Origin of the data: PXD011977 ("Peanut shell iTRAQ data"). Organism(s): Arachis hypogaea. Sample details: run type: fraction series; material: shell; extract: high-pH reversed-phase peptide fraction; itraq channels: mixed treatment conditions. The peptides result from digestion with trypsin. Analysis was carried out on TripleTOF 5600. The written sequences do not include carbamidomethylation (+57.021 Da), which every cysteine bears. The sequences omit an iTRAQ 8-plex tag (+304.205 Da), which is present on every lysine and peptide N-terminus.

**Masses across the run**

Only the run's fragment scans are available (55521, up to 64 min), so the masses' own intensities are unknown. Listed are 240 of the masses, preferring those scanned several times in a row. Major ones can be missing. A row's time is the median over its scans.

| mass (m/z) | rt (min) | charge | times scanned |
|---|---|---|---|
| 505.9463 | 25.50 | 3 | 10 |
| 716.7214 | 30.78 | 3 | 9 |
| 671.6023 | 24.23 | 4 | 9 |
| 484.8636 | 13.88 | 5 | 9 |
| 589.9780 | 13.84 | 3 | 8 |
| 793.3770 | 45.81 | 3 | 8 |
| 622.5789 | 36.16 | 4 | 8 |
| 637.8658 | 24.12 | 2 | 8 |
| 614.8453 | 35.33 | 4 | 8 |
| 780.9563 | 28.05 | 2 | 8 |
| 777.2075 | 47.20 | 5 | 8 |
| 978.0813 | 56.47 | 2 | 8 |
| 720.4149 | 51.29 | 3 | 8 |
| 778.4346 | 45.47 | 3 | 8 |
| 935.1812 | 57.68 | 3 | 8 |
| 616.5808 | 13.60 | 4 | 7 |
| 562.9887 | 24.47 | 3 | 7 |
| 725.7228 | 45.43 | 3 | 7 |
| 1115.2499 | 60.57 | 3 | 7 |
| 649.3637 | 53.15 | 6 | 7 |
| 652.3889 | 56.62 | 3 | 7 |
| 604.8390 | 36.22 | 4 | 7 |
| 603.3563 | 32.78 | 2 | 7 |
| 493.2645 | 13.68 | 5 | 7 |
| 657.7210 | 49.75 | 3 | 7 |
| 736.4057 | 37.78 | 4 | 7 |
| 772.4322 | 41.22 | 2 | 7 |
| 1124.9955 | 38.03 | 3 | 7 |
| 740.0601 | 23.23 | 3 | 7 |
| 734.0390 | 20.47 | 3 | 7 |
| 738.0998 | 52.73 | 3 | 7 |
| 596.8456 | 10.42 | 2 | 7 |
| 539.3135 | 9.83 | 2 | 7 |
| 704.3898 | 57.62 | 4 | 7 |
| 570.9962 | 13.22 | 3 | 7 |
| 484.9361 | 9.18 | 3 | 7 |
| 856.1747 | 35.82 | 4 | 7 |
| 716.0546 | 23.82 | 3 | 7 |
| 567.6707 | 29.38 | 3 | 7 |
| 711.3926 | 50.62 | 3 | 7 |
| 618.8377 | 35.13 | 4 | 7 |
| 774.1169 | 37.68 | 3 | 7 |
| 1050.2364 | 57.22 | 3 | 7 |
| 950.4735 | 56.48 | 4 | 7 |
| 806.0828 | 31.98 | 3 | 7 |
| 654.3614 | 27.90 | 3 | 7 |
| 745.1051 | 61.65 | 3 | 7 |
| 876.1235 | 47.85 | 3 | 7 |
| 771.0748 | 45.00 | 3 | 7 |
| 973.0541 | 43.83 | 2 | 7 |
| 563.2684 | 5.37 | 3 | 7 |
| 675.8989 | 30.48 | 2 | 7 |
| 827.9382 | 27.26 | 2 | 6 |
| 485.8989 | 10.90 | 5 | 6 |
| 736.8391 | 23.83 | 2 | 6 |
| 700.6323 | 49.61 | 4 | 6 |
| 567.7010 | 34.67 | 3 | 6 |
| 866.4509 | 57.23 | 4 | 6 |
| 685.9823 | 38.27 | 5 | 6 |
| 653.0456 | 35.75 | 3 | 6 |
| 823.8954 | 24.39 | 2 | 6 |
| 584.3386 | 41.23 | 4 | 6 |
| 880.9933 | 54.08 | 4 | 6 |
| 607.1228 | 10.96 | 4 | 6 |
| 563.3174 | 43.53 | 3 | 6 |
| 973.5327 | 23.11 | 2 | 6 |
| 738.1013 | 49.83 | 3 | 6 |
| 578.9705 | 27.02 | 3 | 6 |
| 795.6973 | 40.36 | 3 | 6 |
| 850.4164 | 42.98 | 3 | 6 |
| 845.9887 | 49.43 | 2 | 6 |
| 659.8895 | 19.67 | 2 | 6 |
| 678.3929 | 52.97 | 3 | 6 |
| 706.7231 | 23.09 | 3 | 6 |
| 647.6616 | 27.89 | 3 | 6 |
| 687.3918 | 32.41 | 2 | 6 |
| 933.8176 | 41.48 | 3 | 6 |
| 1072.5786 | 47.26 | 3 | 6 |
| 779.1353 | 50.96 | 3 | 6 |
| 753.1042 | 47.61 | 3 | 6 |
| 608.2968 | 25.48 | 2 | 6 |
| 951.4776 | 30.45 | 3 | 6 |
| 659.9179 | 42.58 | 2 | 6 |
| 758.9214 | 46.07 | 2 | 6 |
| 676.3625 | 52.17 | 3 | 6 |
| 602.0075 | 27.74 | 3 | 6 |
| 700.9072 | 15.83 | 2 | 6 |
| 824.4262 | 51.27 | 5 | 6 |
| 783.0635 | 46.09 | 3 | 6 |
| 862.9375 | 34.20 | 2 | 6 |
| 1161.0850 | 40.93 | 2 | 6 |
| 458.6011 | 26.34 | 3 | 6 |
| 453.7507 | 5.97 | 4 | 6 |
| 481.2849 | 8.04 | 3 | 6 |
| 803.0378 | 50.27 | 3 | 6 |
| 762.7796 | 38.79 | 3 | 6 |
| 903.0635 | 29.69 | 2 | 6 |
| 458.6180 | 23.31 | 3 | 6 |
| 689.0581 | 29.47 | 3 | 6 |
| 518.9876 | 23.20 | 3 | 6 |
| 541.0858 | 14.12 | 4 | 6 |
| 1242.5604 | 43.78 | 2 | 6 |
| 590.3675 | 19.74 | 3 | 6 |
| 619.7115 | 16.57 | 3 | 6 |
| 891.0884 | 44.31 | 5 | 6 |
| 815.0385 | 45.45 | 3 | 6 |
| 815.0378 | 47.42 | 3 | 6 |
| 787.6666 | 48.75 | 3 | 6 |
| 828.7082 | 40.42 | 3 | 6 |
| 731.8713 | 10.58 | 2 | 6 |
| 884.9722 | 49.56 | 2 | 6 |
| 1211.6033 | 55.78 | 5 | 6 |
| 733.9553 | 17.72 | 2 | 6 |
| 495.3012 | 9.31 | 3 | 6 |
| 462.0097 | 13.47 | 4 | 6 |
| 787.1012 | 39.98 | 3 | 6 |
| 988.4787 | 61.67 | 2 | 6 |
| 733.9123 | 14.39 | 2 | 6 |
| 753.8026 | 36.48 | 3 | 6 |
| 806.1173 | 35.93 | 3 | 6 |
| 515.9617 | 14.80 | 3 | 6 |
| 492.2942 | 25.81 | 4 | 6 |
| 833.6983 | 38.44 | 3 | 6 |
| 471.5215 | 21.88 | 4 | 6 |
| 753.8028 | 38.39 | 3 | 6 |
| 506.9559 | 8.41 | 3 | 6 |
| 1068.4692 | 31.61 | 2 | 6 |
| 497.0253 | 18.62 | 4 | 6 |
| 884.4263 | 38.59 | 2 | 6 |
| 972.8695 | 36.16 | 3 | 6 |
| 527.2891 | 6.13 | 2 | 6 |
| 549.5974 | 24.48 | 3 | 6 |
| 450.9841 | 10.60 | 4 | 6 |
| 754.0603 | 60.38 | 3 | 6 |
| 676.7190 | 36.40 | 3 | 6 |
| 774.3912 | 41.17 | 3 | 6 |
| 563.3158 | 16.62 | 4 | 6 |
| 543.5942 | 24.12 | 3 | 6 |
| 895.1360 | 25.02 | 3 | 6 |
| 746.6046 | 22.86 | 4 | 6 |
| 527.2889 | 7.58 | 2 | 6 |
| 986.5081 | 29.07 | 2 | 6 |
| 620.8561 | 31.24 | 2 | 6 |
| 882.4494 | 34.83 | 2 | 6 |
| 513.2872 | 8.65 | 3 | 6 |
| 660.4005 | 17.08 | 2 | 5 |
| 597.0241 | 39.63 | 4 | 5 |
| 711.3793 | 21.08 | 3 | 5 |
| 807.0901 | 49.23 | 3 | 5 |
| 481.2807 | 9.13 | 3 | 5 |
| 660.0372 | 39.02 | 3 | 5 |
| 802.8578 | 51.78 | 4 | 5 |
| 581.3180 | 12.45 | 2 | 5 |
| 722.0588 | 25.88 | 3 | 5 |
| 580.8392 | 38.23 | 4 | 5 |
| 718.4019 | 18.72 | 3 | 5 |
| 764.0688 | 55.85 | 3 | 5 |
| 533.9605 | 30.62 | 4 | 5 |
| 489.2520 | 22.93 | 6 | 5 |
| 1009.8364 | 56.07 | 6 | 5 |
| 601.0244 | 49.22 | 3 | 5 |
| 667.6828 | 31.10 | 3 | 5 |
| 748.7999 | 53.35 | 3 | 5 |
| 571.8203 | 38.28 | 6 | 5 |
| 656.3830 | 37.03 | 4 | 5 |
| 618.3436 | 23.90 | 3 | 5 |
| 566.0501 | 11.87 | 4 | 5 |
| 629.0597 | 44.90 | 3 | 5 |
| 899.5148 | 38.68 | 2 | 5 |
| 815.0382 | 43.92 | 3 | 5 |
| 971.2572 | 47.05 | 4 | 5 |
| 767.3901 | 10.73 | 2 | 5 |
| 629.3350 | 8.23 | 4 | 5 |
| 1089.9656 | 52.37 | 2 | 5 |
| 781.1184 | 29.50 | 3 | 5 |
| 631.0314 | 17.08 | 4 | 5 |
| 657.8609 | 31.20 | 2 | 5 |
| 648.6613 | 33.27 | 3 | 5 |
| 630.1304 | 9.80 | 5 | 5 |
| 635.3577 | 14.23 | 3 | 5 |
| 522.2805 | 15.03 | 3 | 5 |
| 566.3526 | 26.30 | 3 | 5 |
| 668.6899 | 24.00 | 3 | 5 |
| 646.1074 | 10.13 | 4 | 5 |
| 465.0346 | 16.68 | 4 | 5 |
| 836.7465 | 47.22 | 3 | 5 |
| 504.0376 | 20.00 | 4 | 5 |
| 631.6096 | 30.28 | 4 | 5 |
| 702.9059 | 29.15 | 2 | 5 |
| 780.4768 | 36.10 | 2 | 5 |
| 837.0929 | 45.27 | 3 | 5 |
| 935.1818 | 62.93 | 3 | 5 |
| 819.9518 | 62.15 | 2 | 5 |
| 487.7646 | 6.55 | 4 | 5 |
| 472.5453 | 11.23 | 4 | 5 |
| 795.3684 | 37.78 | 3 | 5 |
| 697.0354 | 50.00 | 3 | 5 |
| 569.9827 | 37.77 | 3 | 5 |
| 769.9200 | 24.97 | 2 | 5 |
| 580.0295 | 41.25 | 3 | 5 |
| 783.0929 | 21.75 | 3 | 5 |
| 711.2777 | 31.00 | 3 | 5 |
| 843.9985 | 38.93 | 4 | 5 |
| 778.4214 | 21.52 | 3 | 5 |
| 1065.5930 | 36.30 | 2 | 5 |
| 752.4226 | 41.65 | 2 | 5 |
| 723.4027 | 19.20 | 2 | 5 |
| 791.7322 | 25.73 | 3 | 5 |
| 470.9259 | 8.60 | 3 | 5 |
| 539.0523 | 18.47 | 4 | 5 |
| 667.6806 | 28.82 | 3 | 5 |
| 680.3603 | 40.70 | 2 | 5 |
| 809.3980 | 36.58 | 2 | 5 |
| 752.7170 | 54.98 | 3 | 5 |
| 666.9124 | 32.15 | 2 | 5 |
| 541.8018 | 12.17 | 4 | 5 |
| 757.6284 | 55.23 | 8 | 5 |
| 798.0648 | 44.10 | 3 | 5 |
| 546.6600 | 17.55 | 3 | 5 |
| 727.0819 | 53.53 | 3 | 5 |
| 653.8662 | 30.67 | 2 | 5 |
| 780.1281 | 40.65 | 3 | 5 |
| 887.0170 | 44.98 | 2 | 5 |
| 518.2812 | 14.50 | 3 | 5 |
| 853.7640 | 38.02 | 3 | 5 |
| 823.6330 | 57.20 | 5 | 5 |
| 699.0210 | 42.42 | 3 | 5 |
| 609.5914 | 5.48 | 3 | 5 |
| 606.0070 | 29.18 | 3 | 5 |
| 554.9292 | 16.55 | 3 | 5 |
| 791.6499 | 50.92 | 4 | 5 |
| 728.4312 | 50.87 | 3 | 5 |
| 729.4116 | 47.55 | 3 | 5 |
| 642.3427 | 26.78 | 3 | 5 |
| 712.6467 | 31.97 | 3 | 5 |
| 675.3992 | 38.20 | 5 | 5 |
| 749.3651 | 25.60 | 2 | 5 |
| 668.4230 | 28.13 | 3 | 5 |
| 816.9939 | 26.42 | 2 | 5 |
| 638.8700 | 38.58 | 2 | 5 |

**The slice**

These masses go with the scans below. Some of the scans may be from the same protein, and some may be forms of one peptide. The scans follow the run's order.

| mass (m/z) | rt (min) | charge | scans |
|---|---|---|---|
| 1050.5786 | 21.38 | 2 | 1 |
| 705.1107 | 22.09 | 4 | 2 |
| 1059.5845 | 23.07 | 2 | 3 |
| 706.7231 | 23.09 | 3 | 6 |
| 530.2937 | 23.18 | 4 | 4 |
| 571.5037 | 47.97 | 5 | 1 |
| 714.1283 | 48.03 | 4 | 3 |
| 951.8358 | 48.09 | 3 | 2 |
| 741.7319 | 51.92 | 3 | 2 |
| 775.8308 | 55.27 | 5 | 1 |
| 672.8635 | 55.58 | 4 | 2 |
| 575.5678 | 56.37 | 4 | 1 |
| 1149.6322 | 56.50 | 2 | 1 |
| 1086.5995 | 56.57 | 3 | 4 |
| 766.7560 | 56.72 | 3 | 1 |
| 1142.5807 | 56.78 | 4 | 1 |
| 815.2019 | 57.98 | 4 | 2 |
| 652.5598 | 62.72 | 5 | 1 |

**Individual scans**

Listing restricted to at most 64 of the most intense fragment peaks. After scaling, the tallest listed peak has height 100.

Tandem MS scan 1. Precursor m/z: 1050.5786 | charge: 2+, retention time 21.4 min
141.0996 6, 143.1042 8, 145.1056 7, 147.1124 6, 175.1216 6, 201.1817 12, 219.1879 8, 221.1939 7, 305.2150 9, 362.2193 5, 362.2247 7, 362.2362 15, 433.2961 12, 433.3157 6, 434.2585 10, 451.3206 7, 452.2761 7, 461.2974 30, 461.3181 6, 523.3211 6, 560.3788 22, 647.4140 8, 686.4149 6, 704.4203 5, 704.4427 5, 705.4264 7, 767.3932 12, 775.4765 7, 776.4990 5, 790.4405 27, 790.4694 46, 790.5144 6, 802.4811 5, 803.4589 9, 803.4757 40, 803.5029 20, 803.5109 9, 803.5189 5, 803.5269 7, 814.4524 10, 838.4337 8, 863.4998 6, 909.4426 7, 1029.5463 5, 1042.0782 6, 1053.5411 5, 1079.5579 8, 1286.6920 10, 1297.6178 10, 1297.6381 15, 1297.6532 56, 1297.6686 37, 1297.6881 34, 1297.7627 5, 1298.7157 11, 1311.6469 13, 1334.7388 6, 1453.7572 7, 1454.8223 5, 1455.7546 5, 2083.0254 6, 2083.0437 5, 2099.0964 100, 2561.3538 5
Potential peptides: {"GVVSGVPGNTNPGGFPIAR": 0.99}
Protein: MI domain-containing protein (Ahy_A01g001384, A0A445EN38)
Assigned peaks:
* 175.1216 = y(1)
* 305.2150 = intact tag
* 362.2362 = b(1)
* 433.3157 = a(2)
* 461.2974 = b(2)
* 560.3788 = b(3)
* 647.4140 = b(4)
* 686.4149 = b(5)-18
* 704.4203 = b(5)
* 803.5029 = b(6)
* 814.4524 = y(8)
* 1029.5463 = y(10)
* 1042.0782 = precursor-17(2+)
* 1286.6920 = b(11)
* 1297.6686 = y(13)
* 1453.7572 = y(15)

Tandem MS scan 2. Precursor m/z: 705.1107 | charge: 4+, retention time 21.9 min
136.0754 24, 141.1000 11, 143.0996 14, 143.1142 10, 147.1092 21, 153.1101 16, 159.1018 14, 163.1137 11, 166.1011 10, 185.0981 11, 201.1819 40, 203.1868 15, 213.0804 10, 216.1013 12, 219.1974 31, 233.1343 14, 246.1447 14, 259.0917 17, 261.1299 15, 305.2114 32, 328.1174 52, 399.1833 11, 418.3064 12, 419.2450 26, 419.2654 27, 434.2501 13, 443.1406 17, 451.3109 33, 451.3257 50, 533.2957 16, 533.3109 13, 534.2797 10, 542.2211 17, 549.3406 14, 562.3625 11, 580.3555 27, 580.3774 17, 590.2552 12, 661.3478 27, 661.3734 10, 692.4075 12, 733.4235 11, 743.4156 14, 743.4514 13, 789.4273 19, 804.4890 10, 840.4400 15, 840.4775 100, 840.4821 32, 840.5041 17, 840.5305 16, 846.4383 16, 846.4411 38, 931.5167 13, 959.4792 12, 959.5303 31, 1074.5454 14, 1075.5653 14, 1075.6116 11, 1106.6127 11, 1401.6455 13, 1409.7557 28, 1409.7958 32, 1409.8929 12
Potential peptides: {"NNQQGIDPDDVYSQVPYEK": 0.99}
Protein: Leucine aminopeptidase (Ahy_B09g099503, A0A444XUU8)
Assigned peaks:
* 136.0754 = Imm-Y
* 305.2114 = intact tag
* 443.1406 = DPDD internal
* 451.3109 = y(1)
* 533.2957 = b(2)
* 580.3555 = y(2)
* 661.3478 = b(3)
* 743.4156 = y(3)
* 789.4273 = b(4)
* 840.4775 = y(4)
* 846.4383 = b(5)
* 931.5167 = a(6)
* 959.5303 = b(6)
* 1074.5454 = b(7)
* 1401.6455 = b(10)

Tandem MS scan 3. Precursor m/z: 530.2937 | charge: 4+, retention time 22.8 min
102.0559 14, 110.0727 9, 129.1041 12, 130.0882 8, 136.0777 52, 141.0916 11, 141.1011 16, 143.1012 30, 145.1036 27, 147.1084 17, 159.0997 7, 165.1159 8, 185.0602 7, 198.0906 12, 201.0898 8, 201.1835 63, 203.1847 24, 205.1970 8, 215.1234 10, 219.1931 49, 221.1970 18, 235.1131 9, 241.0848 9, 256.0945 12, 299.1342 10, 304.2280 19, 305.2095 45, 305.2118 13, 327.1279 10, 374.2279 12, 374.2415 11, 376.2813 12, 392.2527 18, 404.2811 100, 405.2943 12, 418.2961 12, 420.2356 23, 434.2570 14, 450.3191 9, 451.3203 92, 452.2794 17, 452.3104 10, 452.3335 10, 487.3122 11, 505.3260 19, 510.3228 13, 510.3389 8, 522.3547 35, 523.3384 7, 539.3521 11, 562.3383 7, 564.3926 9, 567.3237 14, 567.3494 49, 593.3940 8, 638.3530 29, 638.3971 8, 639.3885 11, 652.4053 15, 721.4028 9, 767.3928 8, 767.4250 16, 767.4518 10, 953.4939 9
Potential peptides: {"VYAEEGSAVLDSAAK": 0.99}
Protein: Leucine aminopeptidase (Ahy_B09g099503, A0A444XUU8)
Assigned peaks:
* 102.0559 = Imm-E
* 136.0777 = Imm-Y
* 305.2118 = intact tag
* 376.2813 = a(1)
* 404.2811 = b(1)
* 451.3203 = y(1)
* 505.3260 = y(2)-17
* 522.3547 = y(2)
* 539.3521 = a(2)
* 567.3494 = b(2)
* 593.3940 = y(3)
* 767.4250 = b(4)
* 953.4939 = b(6)

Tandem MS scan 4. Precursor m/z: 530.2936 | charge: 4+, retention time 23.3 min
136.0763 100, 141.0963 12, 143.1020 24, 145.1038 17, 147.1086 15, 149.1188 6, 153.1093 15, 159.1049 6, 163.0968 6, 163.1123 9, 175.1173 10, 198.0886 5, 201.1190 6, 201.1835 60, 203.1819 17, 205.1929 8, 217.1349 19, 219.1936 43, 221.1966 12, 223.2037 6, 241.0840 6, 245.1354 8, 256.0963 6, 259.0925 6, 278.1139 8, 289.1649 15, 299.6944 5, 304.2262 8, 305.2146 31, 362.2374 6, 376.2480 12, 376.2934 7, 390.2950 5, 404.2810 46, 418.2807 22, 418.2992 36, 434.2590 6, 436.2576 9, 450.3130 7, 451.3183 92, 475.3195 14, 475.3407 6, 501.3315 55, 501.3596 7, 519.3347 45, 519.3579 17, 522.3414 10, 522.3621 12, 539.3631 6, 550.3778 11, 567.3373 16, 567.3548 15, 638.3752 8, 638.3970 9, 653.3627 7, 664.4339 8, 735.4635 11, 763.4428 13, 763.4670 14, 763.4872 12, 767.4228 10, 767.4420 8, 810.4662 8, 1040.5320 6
Same precursor as scan 3 and at about the same time. Recurring here: scan 3's b(1), b(2), b(4), y(1) and y(2).
Potential peptides: {"VYAEEGSAVLDSAAK": 0.99}
Protein: Leucine aminopeptidase (Ahy_B09g099503, A0A444XUU8)
Assigned peaks:
* 136.0763 = Imm-Y
* 305.2146 = intact tag
* 376.2934 = a(1)
* 404.2810 = b(1)
* 451.3183 = y(1)
* 522.3621 = y(2)
* 567.3373 = b(2)
* 638.3752 = b(3)
* 767.4228 = b(4)
* 1040.5320 = b(7)

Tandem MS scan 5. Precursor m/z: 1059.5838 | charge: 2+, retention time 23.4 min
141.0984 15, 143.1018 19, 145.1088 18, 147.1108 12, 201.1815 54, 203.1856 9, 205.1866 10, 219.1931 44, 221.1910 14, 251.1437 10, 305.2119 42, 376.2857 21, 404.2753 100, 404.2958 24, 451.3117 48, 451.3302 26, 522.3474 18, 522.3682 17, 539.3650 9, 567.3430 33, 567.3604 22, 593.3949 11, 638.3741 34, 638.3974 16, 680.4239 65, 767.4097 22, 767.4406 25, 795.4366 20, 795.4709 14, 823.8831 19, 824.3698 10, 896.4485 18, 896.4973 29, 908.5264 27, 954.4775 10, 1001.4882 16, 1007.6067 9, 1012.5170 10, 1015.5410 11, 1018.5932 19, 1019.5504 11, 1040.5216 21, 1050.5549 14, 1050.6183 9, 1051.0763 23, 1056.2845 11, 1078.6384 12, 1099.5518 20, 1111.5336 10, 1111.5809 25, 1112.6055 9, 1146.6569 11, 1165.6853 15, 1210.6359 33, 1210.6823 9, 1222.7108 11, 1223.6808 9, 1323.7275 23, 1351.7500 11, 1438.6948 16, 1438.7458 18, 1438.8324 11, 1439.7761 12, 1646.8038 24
Same neutral mass as scan 3, in a different charge state. Recurring here: that scan's b(1), b(2), b(4), y(1), y(2) and y(3).
Potential peptides: {"VYAEEGSAVLDSAAK": 0.99}
Protein: Leucine aminopeptidase (Ahy_B09g099503, A0A444XUU8)
Assigned peaks:
* 305.2119 = intact tag
* 376.2857 = a(1)
* 404.2753 = b(1)
* 451.3117 = y(1)
* 522.3474 = y(2)
* 567.3430 = b(2)
* 593.3949 = y(3)
* 638.3741 = b(3)
* 680.4239 = y(4)
* 767.4097 = b(4)
* 795.4366 = y(5)
* 908.5264 = y(6)
* 1007.6067 = y(7)
* 1040.5216 = b(7)
* 1050.5549 = precursor-18(2+)
* 1051.0763 = precursor-17(2+)
* 1078.6384 = y(8)
* 1165.6853 = y(9)
* 1210.6359 = b(9)
* 1222.7108 = y(10)
* 1323.7275 = b(10)
* 1351.7500 = y(11)
* 1438.7458 = b(11)

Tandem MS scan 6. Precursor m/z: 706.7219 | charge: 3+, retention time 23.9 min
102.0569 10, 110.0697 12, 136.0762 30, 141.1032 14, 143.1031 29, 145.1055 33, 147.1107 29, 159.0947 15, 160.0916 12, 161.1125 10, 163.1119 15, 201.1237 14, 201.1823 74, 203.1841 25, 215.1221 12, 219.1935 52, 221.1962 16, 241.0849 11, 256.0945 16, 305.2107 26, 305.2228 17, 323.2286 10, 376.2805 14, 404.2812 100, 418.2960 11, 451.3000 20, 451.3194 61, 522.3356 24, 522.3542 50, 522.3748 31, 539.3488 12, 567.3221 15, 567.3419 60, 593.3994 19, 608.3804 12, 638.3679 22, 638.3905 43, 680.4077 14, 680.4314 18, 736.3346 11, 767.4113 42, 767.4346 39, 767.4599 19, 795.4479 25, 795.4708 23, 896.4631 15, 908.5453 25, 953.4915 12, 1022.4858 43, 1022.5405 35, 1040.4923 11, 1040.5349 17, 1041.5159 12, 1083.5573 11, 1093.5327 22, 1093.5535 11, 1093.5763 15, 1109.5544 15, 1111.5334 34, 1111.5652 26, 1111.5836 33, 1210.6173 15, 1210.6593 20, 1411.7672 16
Same neutral mass as scan 4, at another charge. Shared peaks include that scan's b(1), b(2), b(3), b(4), b(7), y(1) and y(2).
Potential peptides: {"VYAEEGSAVLDSAAK": 0.99}
Protein: Leucine aminopeptidase (Ahy_B09g099503, A0A444XUU8)
Assigned peaks:
* 102.0569 = Imm-E
* 136.0762 = Imm-Y
* 376.2805 = a(1)
* 404.2812 = b(1)
* 451.3194 = y(1)
* 522.3542 = y(2)
* 539.3488 = a(2)
* 567.3419 = b(2)
* 593.3994 = y(3)
* 638.3905 = b(3)
* 680.4314 = y(4)
* 767.4113 = y(13)-18(2+)
* 767.4346 = b(4)
* 795.4479 = y(5)
* 896.4631 = b(5)
* 908.5453 = y(6)
* 953.4915 = b(6)
* 1040.5349 = b(7)
* 1093.5535 = b(8)-18
* 1111.5652 = b(8)
* 1210.6173 = b(9)

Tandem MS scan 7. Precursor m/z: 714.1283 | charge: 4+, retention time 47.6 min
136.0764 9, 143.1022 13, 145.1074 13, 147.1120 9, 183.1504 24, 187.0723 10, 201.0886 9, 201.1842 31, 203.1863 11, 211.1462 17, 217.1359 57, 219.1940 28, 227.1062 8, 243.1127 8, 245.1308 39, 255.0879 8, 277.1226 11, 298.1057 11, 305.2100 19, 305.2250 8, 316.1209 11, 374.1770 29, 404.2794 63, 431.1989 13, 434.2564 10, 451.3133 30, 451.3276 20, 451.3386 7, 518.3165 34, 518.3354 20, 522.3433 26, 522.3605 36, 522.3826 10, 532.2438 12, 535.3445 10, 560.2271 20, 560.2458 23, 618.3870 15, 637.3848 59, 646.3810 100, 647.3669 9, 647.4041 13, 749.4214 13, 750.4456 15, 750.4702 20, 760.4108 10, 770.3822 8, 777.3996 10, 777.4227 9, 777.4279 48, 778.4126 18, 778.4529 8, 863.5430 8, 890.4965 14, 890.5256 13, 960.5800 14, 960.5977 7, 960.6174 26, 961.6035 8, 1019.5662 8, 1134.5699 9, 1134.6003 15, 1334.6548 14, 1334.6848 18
Potential peptides: {"VNQMIEDAEPFEGEPLLDAK": 0.99}
Protein: Elongation factor 1-gamma (Ahy_B08g089274, A0A444XX41)
Assigned peaks:
* 305.2100 = intact tag
* 404.2794 = b(1)
* 451.3133 = y(1)
* 518.3165 = b(2)
* 522.3605 = y(2)
* 618.3870 = a(3)
* 637.3848 = y(3)
* 646.3810 = b(3)
* 749.4214 = a(4)
* 750.4702 = y(4)
* 760.4108 = y(11)(2+)
* 777.4227 = b(4)
* 863.5430 = y(5)
* 890.4965 = b(5)
* 960.5977 = y(6)
* 961.6035 = y(6)+i
* 1019.5662 = b(6)
* 1134.5699 = b(7)
* 1334.6548 = b(9)

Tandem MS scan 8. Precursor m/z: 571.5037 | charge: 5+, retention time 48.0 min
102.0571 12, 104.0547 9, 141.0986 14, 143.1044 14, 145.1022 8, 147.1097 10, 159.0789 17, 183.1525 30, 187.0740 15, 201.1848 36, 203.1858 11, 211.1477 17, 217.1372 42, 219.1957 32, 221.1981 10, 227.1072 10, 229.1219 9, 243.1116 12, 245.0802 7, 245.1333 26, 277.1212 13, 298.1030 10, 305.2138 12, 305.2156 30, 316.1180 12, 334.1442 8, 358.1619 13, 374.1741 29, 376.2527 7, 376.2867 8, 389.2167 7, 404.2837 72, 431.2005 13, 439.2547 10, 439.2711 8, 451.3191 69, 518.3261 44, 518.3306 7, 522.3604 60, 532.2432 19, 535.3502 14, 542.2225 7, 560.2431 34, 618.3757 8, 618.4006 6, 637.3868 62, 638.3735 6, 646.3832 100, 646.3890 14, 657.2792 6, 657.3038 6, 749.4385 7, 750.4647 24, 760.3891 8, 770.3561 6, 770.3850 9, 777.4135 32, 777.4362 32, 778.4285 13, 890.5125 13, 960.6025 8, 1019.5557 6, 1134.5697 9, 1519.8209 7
Same neutral mass as scan 7, in a different charge state and at about the same time. Shared peaks include that scan's b(5), b(6), b(7), y(1), y(2), y(3), y(4) and y(6).
Potential peptides: {"VNQMIEDAEPFEGEPLLDAK": 0.99}
Protein: Elongation factor 1-gamma (Ahy_B08g089274, A0A444XX41)
Assigned peaks:
* 104.0547 = Imm-M
* 217.1372 = MI-28 internal
* 243.1116 = NQ internal
* 245.1333 = MI internal
* 277.1212 = FE internal
* 305.2138 = intact tag
* 358.1619 = IED internal
* 374.1741 = MIE internal
* 376.2867 = a(1)
* 404.2837 = b(1)
* 439.2547 = PLLD internal
* 451.3191 = y(1)
* 518.3261 = b(2)
* 522.3604 = y(2)
* 618.3757 = a(3)
* 637.3868 = y(3)
* 646.3832 = b(3)
* 750.4647 = y(4)
* 760.3891 = b(4)-17
* 777.4135 = b(4)
* 890.5125 = b(5)
* 960.6025 = y(6)
* 1019.5557 = b(6)
* 1134.5697 = b(7)
* 1519.8209 = y(11)

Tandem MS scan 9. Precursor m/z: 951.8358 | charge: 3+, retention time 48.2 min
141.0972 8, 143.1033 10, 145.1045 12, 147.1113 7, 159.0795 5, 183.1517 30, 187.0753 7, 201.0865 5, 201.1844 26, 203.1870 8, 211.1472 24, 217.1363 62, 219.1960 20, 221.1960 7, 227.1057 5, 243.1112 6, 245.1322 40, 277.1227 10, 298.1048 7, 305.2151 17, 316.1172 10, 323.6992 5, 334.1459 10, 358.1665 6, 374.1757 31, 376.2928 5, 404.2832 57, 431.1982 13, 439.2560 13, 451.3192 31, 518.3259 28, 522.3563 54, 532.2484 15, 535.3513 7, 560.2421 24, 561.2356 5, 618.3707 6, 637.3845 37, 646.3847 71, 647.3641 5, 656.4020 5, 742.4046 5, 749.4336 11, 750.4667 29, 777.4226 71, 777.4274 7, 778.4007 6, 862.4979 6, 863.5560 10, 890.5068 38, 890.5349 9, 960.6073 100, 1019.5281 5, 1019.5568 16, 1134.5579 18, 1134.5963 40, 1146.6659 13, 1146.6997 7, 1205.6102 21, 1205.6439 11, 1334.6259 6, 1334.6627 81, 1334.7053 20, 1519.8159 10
Same neutral mass as scan 7, at another charge. Shared peaks include that scan's b(6), b(9), y(1), y(2), y(3), y(4), y(5) and y(6).
Potential peptides: {"VNQMIEDAEPFEGEPLLDAK": 0.99}
Protein: Elongation factor 1-gamma (Ahy_B08g089274, A0A444XX41)
Assigned peaks:
* 201.0865 = AE internal
* 217.1363 = MI-28 internal
* 243.1112 = NQ internal
* 245.1322 = MI internal
* 298.1048 = EDA-18 internal
* 305.2151 = intact tag
* 316.1172 = EDA internal
* 374.1757 = MIE internal
* 376.2928 = a(1)
* 404.2832 = b(1)
* 439.2560 = PLLD internal
* 451.3192 = y(1)
* 518.3259 = b(2)
* 522.3563 = y(2)
* 637.3845 = y(3)
* 646.3847 = b(3)
* 749.4336 = a(4)
* 750.4667 = y(4)
* 777.4226 = b(4)
* 863.5560 = y(5)
* 890.5068 = b(5)
* 960.6073 = y(6)
* 1019.5568 = b(6)
* 1146.6659 = y(8)
* 1205.6102 = b(8)
* 1334.6627 = b(9)
* 1519.8159 = y(11)

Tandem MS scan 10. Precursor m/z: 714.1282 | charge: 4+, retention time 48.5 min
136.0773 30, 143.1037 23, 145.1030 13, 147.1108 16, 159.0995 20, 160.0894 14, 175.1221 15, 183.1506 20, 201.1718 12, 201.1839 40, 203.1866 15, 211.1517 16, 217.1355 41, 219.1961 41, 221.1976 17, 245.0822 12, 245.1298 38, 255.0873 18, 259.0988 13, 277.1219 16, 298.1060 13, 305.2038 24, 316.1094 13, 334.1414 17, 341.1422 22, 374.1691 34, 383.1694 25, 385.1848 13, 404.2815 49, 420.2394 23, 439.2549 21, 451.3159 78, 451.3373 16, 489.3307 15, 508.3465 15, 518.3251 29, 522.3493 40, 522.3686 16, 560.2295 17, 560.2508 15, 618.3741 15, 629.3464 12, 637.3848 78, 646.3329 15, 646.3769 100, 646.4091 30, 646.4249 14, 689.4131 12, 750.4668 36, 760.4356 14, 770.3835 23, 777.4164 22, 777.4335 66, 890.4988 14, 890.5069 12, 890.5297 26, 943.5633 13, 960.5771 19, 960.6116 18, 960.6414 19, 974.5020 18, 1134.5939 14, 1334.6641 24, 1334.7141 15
The same precursor as scan 7. Shared peaks include scan 7's b(5), b(7), b(9), y(1), y(2), y(3), y(4) and y(6).
Potential peptides: {"VNQMIEDAEPFEGEPLLDAK": 0.99}
Protein: Elongation factor 1-gamma (Ahy_B08g089274, A0A444XX41)
Assigned peaks:
* 334.1414 = FEG internal
* 374.1691 = EPF internal
* 404.2815 = b(1)
* 439.2549 = PLLD internal
* 451.3159 = y(1)
* 518.3251 = b(2)
* 522.3493 = y(2)
* 629.3464 = b(3)-17
* 637.3848 = y(3)
* 646.3769 = b(3)
* 750.4668 = y(4)
* 777.4164 = b(4)
* 890.5069 = b(5)
* 943.5633 = y(6)-17
* 960.6116 = y(6)
* 1134.5939 = b(7)
* 1334.6641 = b(9)

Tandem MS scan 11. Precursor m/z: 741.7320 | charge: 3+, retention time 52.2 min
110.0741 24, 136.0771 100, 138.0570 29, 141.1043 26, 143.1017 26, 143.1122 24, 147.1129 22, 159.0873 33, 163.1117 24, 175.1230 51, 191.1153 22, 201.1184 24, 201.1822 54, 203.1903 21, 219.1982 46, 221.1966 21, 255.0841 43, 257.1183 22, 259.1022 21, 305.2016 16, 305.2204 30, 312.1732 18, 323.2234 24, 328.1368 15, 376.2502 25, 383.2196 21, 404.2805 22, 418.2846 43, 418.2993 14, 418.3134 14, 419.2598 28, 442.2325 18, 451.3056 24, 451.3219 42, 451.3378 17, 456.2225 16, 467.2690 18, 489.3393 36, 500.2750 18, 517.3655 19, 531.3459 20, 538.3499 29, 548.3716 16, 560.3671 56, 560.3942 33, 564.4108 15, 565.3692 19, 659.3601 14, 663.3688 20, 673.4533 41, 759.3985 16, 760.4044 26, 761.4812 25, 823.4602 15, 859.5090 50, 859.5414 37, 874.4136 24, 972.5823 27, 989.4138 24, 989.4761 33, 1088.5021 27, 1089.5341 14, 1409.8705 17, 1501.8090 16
Potential peptides: no peptide assigned

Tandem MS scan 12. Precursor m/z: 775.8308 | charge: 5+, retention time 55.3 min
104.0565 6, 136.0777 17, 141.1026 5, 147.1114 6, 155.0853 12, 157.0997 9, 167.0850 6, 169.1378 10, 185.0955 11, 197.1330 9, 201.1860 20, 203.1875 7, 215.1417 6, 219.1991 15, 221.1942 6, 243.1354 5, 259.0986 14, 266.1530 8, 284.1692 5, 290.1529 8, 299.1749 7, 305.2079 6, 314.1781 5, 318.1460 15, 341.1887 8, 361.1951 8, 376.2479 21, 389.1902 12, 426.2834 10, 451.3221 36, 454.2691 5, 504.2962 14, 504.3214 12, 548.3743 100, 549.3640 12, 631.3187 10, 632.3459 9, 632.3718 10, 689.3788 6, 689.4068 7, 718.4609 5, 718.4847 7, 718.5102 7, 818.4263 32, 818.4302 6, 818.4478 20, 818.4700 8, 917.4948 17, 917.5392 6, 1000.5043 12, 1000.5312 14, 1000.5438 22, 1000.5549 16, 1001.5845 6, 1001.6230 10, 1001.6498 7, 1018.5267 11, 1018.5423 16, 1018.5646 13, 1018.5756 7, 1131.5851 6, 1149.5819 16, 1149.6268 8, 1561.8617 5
Potential peptides: {"AQQGEVTMLANLADPGYALELSTPVPSVGLPK": 0.90}
Protein: Outer envelope pore protein 37, chloroplastic (Ahy_A01g000592, A0A445EKL3)
Assigned peaks:
* 136.0777 = Imm-Y
* 318.1460 = PGY internal
* 376.2479 = b(1)
* 451.3221 = y(1)
* 548.3743 = y(2)
* 632.3718 = b(3)
* 689.3788 = b(4)
* 718.4847 = y(4)
* 818.4302 = b(5)
* 917.4948 = b(6)
* 1000.5312 = b(7)-18
* 1001.6230 = y(7)
* 1018.5423 = b(7)
* 1131.5851 = b(8)-18
* 1149.5819 = b(8)
* 1149.6268 = y(20)-17(2+)

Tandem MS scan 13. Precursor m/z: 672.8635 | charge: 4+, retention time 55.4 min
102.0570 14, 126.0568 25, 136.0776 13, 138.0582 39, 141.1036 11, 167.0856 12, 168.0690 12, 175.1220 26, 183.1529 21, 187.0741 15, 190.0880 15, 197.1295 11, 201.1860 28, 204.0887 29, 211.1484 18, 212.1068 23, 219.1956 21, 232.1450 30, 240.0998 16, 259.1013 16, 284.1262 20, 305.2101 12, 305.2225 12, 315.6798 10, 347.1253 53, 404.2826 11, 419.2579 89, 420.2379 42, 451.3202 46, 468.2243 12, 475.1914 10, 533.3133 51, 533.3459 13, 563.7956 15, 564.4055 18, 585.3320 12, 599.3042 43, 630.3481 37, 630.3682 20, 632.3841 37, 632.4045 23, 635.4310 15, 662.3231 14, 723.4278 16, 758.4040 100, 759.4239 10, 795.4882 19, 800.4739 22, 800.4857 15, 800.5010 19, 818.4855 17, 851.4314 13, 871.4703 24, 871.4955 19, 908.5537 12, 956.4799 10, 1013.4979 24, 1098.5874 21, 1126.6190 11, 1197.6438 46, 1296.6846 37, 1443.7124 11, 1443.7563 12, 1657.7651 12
Potential peptides: {"DLVVSVMSAMGEEQICALK": 0.90}
Protein: Eukaryotic translation initiation factor 5A (IF5A, J7LMM2)
Assigned peaks:
* 305.2101 = intact tag
* 420.2379 = b(1)
* 451.3202 = y(1)
* 533.3133 = b(2)
* 564.4055 = y(2)
* 632.3841 = b(3)
* 635.4310 = y(3)
* 800.4857 = b(5)-18
* 818.4855 = b(5)
* 908.5537 = y(5)

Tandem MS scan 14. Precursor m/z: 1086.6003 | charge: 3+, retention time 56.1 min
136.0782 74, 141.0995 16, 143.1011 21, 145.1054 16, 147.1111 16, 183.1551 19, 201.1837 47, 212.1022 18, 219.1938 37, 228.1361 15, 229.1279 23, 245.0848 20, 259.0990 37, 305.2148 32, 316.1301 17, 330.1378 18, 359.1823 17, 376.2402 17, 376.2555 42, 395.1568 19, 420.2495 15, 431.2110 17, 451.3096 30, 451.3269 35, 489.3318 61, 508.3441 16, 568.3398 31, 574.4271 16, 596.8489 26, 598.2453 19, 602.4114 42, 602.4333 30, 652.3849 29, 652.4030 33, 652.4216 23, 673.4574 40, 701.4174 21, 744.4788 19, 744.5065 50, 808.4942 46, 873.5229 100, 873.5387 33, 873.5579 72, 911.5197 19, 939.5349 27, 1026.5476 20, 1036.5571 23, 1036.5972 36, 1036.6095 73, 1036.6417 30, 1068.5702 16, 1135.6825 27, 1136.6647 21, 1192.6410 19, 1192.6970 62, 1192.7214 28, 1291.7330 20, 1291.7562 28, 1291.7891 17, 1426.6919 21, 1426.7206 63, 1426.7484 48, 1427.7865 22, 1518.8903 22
Potential peptides: {"ALIAAEYVGVQVELAPNFEMGVSNK": 0.99}
Protein: Elongation factor 1-gamma (Ahy_B08g089274, A0A444XX41)
Assigned peaks:
* 136.0782 = Imm-Y
* 305.2148 = intact tag
* 376.2402 = y(4)(2+)
* 376.2555 = b(1)
* 451.3096 = y(1)
* 489.3318 = b(2)
* 574.4271 = a(3)
* 602.4114 = b(3)
* 652.3849 = y(3)
* 673.4574 = b(4)
* 744.4788 = b(5)
* 808.4942 = y(5)
* 873.5387 = b(6)
* 939.5349 = y(6)
* 1036.5972 = b(7)
* 1068.5702 = y(7)
* 1135.6825 = b(8)
* 1192.6970 = b(9)
* 1291.7562 = b(10)
* 1426.7206 = y(10)
* 1518.8903 = b(12)

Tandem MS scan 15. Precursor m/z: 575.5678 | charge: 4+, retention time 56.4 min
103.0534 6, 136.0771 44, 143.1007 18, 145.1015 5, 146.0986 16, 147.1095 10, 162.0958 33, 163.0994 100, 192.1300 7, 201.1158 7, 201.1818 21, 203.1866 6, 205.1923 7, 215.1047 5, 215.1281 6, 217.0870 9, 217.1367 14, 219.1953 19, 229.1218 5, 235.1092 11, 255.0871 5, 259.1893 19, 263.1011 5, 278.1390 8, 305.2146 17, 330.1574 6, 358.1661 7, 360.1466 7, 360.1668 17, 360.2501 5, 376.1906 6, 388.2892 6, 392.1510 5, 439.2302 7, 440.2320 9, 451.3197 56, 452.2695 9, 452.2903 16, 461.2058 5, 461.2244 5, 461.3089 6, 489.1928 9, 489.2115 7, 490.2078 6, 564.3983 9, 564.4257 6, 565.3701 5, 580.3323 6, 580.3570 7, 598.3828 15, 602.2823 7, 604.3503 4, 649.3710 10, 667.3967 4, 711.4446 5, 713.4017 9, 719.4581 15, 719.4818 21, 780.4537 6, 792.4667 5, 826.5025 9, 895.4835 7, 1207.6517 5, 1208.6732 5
Potential peptides: {"FQSIDTDTFLDFLK via the M+1 peak": 0.80, "something else": 0.20}
Protein: Leucine aminopeptidase (Ahy_B09g099503, A0A444XUU8), if the peptide is right
Assigned peaks:
* 305.2146 = intact tag
* 451.3197 = y(1)
* 564.3983 = y(2)
* 580.3323 = b(2)
* 649.3710 = b(3)-18
* 780.4537 = b(4)
* 826.5025 = y(4)
* 895.4835 = b(5)

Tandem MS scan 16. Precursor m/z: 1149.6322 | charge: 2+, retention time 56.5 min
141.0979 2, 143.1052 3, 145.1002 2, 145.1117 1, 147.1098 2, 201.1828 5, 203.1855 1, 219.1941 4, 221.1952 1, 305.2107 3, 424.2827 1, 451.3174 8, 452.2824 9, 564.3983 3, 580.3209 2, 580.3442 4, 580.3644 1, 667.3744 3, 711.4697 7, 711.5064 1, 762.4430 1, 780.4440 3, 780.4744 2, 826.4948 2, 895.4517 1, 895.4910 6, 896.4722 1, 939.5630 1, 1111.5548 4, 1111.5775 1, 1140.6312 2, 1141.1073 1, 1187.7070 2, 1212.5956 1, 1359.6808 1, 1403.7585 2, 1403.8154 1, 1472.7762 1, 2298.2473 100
Potential peptides: {"FQSIDTDTFLDFLK": 0.99}
Protein: Leucine aminopeptidase (Ahy_B09g099503, A0A444XUU8)
Assigned peaks:
* 305.2107 = intact tag
* 424.2827 = a(1)
* 451.3174 = y(1)
* 452.2824 = b(1)
* 564.3983 = y(2)
* 580.3442 = b(2)
* 667.3744 = b(3)
* 711.4697 = y(3)
* 762.4430 = b(4)-18
* 780.4440 = b(4)
* 826.4948 = y(4)
* 895.4910 = b(5)
* 939.5630 = y(5)
* 1111.5548 = b(7)
* 1140.6312 = precursor-18(2+)
* 1141.1073 = precursor-17(2+)
* 1187.7070 = y(7)
* 1212.5956 = b(8)
* 1359.6808 = b(9)
* 1403.7585 = y(9)
* 1472.7762 = b(10)
* 2298.2473 = precursor

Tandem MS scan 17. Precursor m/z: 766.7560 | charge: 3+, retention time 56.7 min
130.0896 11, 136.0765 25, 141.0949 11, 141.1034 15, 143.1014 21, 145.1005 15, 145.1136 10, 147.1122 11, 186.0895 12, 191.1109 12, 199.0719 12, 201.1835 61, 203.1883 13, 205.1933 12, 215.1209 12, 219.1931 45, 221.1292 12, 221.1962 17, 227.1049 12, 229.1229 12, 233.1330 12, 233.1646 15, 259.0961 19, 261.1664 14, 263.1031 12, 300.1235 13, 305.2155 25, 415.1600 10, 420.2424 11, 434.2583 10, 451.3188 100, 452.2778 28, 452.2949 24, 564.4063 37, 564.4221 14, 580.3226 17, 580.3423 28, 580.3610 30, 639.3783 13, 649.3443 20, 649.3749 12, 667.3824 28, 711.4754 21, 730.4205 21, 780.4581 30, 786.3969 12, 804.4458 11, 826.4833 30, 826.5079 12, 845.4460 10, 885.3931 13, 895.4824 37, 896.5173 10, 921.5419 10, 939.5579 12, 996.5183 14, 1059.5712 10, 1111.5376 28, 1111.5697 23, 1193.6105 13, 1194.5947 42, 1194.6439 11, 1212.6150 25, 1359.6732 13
Same neutral mass as scan 16, in a different charge state and at about the same time. Shared peaks include that scan's b(5), b(7), b(8), b(9), y(1), y(2), y(3) and y(4).
Potential peptides: {"FQSIDTDTFLDFLK": 0.99}
Protein: Leucine aminopeptidase (Ahy_B09g099503, A0A444XUU8)
Assigned peaks:
* 305.2155 = intact tag
* 451.3188 = y(1)
* 452.2778 = b(1)
* 564.4063 = y(2)
* 580.3423 = b(2)
* 639.3783 = a(3)
* 667.3824 = b(3)
* 711.4754 = y(3)
* 780.4581 = b(4)
* 826.5079 = y(4)
* 895.4824 = b(5)
* 996.5183 = b(6)
* 1111.5697 = b(7)
* 1194.5947 = b(8)-18
* 1212.6150 = b(8)
* 1359.6732 = b(9)

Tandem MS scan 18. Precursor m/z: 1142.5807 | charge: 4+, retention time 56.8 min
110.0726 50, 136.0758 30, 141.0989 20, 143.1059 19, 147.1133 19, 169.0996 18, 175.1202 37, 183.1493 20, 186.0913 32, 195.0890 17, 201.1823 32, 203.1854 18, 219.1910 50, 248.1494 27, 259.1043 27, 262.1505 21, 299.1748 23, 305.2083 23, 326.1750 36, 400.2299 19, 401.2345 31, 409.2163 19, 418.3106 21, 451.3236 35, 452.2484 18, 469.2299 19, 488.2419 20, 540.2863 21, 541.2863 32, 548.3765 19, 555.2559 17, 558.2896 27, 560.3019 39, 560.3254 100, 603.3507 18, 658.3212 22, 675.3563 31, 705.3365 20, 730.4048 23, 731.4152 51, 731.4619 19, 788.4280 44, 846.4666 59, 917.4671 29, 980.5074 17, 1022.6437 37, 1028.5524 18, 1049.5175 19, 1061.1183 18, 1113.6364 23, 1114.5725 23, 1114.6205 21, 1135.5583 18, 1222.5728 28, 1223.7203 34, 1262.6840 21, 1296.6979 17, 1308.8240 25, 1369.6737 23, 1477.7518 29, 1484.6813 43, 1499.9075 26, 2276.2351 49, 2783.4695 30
Potential peptides: {"LKGDNSLYGSSPIDYGHIEQWIDFSSMEIDANISR via the M+1 peak": 0.85, "something else": 0.15}
Protein: Elongation factor 1-gamma (Ahy_B08g089274, A0A444XX41)
Assigned peaks:
* 110.0726 = Imm-H
* 136.0758 = Imm-Y
* 175.1202 = y(1)
* 262.1505 = y(2)
* 299.1748 = ANI internal
* 560.3254 = y(5)
* 603.3507 = b(6)-18(2+)
* 658.3212 = y(6)-17
* 788.4280 = y(7)
* 917.4671 = y(8)
* 1022.6437 = b(4)
* 1028.5524 = b(14)(2+)
* 1135.5583 = y(10)
* 1222.5728 = y(11)
* 1223.7203 = b(6)
* 1484.6813 = y(13)
* 2276.2351 = b(16)
* 2783.4695 = b(20)

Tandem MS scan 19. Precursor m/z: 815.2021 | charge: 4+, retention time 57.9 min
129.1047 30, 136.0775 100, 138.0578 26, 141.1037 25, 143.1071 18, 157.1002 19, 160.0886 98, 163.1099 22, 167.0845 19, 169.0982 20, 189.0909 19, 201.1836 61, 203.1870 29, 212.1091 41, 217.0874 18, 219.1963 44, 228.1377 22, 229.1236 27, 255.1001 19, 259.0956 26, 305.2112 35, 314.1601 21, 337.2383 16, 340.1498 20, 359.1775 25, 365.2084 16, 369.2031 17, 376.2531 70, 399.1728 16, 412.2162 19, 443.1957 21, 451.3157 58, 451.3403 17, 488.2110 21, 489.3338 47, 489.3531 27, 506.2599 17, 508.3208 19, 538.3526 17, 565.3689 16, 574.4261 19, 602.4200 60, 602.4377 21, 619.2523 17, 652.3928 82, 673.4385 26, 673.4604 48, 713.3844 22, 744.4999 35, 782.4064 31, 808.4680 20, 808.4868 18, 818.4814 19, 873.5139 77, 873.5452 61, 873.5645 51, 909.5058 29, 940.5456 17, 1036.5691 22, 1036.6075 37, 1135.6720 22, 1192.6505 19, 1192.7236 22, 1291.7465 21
The same neutral mass as scan 14, at another charge, but 2 min later. Shared peaks include scan 14's b(4), b(6), b(7), b(8), b(10), y(1), y(3) and y(5).
Potential peptides: {"ALIAAEYVGVQVELAPNFEMGVSNK": 0.99}
Protein: Elongation factor 1-gamma (Ahy_B08g089274, A0A444XX41)
Assigned peaks:
* 136.0775 = Imm-Y
* 376.2531 = b(1)
* 451.3157 = y(1)
* 489.3338 = b(2)
* 565.3689 = y(2)
* 574.4261 = a(3)
* 602.4200 = b(3)
* 652.3928 = y(3)
* 673.4604 = b(4)
* 744.4999 = b(5)
* 808.4868 = y(5)
* 873.5452 = b(6)
* 1036.6075 = b(7)
* 1135.6720 = b(8)
* 1291.7465 = b(10)

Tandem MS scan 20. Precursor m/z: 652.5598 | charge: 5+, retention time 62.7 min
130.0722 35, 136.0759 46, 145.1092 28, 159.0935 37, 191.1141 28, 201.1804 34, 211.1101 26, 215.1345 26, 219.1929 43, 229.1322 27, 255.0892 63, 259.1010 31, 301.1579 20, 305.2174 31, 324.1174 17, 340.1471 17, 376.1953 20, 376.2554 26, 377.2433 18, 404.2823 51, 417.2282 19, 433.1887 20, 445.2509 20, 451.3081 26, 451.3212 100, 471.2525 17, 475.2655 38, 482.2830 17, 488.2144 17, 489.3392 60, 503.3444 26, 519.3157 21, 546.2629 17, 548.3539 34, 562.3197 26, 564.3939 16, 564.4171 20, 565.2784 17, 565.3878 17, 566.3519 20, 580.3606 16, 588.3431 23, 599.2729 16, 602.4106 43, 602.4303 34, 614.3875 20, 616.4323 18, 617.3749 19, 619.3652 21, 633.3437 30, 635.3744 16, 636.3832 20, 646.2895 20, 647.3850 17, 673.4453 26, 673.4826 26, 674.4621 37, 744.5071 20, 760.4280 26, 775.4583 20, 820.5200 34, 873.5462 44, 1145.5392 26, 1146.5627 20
Potential peptides: {"ALIAAEYVGVQVELAPNFEMGVSN[+0.9840]K": 0.40, "something else": 0.60}
Protein: Elongation factor 1-gamma (Ahy_B08g089274, A0A444XX41), if the peptide is right
Assigned peaks:
* 136.0759 = Imm-Y
* 305.2174 = intact tag
* 376.2554 = b(1)
* 451.3212 = y(1)
* 489.3392 = b(2)
* 566.3519 = y(2)
* 602.4106 = b(3)
* 635.3744 = y(3)-18
* 673.4453 = b(4)
* 744.5071 = b(5)
* 873.5462 = b(6)

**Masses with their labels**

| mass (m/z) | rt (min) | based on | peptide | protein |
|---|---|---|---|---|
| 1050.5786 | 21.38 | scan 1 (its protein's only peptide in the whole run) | GVVSGVPGNTNPGGFPIAR | MI domain-containing protein (A0A445EN38) (rests on one peptide) |
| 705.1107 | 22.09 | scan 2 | NNQQGIDPDDVYSQVPYEK | Leucine aminopeptidase (A0A444XUU8) |
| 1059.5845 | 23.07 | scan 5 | VYAEEGSAVLDSAAK | Leucine aminopeptidase (A0A444XUU8) |
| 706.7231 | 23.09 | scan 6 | VYAEEGSAVLDSAAK | Leucine aminopeptidase (A0A444XUU8) |
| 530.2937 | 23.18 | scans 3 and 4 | VYAEEGSAVLDSAAK | Leucine aminopeptidase (A0A444XUU8) |
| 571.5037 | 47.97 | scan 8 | VNQMIEDAEPFEGEPLLDAK | Elongation factor 1-gamma (A0A444XX41) |
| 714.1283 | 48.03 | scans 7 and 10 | VNQMIEDAEPFEGEPLLDAK | Elongation factor 1-gamma (A0A444XX41) |
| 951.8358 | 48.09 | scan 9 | VNQMIEDAEPFEGEPLLDAK | Elongation factor 1-gamma (A0A444XX41) |
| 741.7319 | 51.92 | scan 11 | no label | - |
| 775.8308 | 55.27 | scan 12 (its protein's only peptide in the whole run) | AQQGEVTMLANLADPGYALELSTPVPSVGLPK | Outer envelope pore protein 37, chloroplastic (A0A445EKL3) (rests on one peptide) |
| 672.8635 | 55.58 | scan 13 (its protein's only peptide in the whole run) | DLVVSVMSAMGEEQICALK | IF5A (rests on one peptide) |
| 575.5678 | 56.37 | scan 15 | FQSIDTDTFLDFLK via the M+1 peak (uncertain) | Leucine aminopeptidase (A0A444XUU8), if the peptide is right |
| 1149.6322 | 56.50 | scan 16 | FQSIDTDTFLDFLK | Leucine aminopeptidase (A0A444XUU8) |
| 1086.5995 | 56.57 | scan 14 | ALIAAEYVGVQVELAPNFEMGVSNK | Elongation factor 1-gamma (A0A444XX41) |
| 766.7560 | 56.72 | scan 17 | FQSIDTDTFLDFLK | Leucine aminopeptidase (A0A444XUU8) |
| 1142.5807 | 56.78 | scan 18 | LKGDNSLYGSSPIDYGHIEQWIDFSSMEIDANISR via the M+1 peak | Elongation factor 1-gamma (A0A444XX41) |
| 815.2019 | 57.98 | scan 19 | ALIAAEYVGVQVELAPNFEMGVSNK | Elongation factor 1-gamma (A0A444XX41) |
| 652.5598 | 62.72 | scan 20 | ALIAAEYVGVQVELAPNFEMGVSN[+0.9840]K (only a guess) | Elongation factor 1-gamma (A0A444XX41), if the peptide is right |

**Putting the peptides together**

- Scans 2, 3, 4, 5, 6, 16 and 17: 3 peptides of Leucine aminopeptidase (Ahy_B09g099503, A0A444XUU8). These scans cover residues 226-240, 375-393 and 423-436 of its 609 residues. Scan 15 may belong here too.
- Scans 7, 8, 9, 10, 14, 18 and 19: 3 peptides of Elongation factor 1-gamma (Ahy_B08g089274, A0A444XX41). These scans cover residues 41-65, 101-135 and 423-442 of its 445 residues. Scan 20 may belong here too.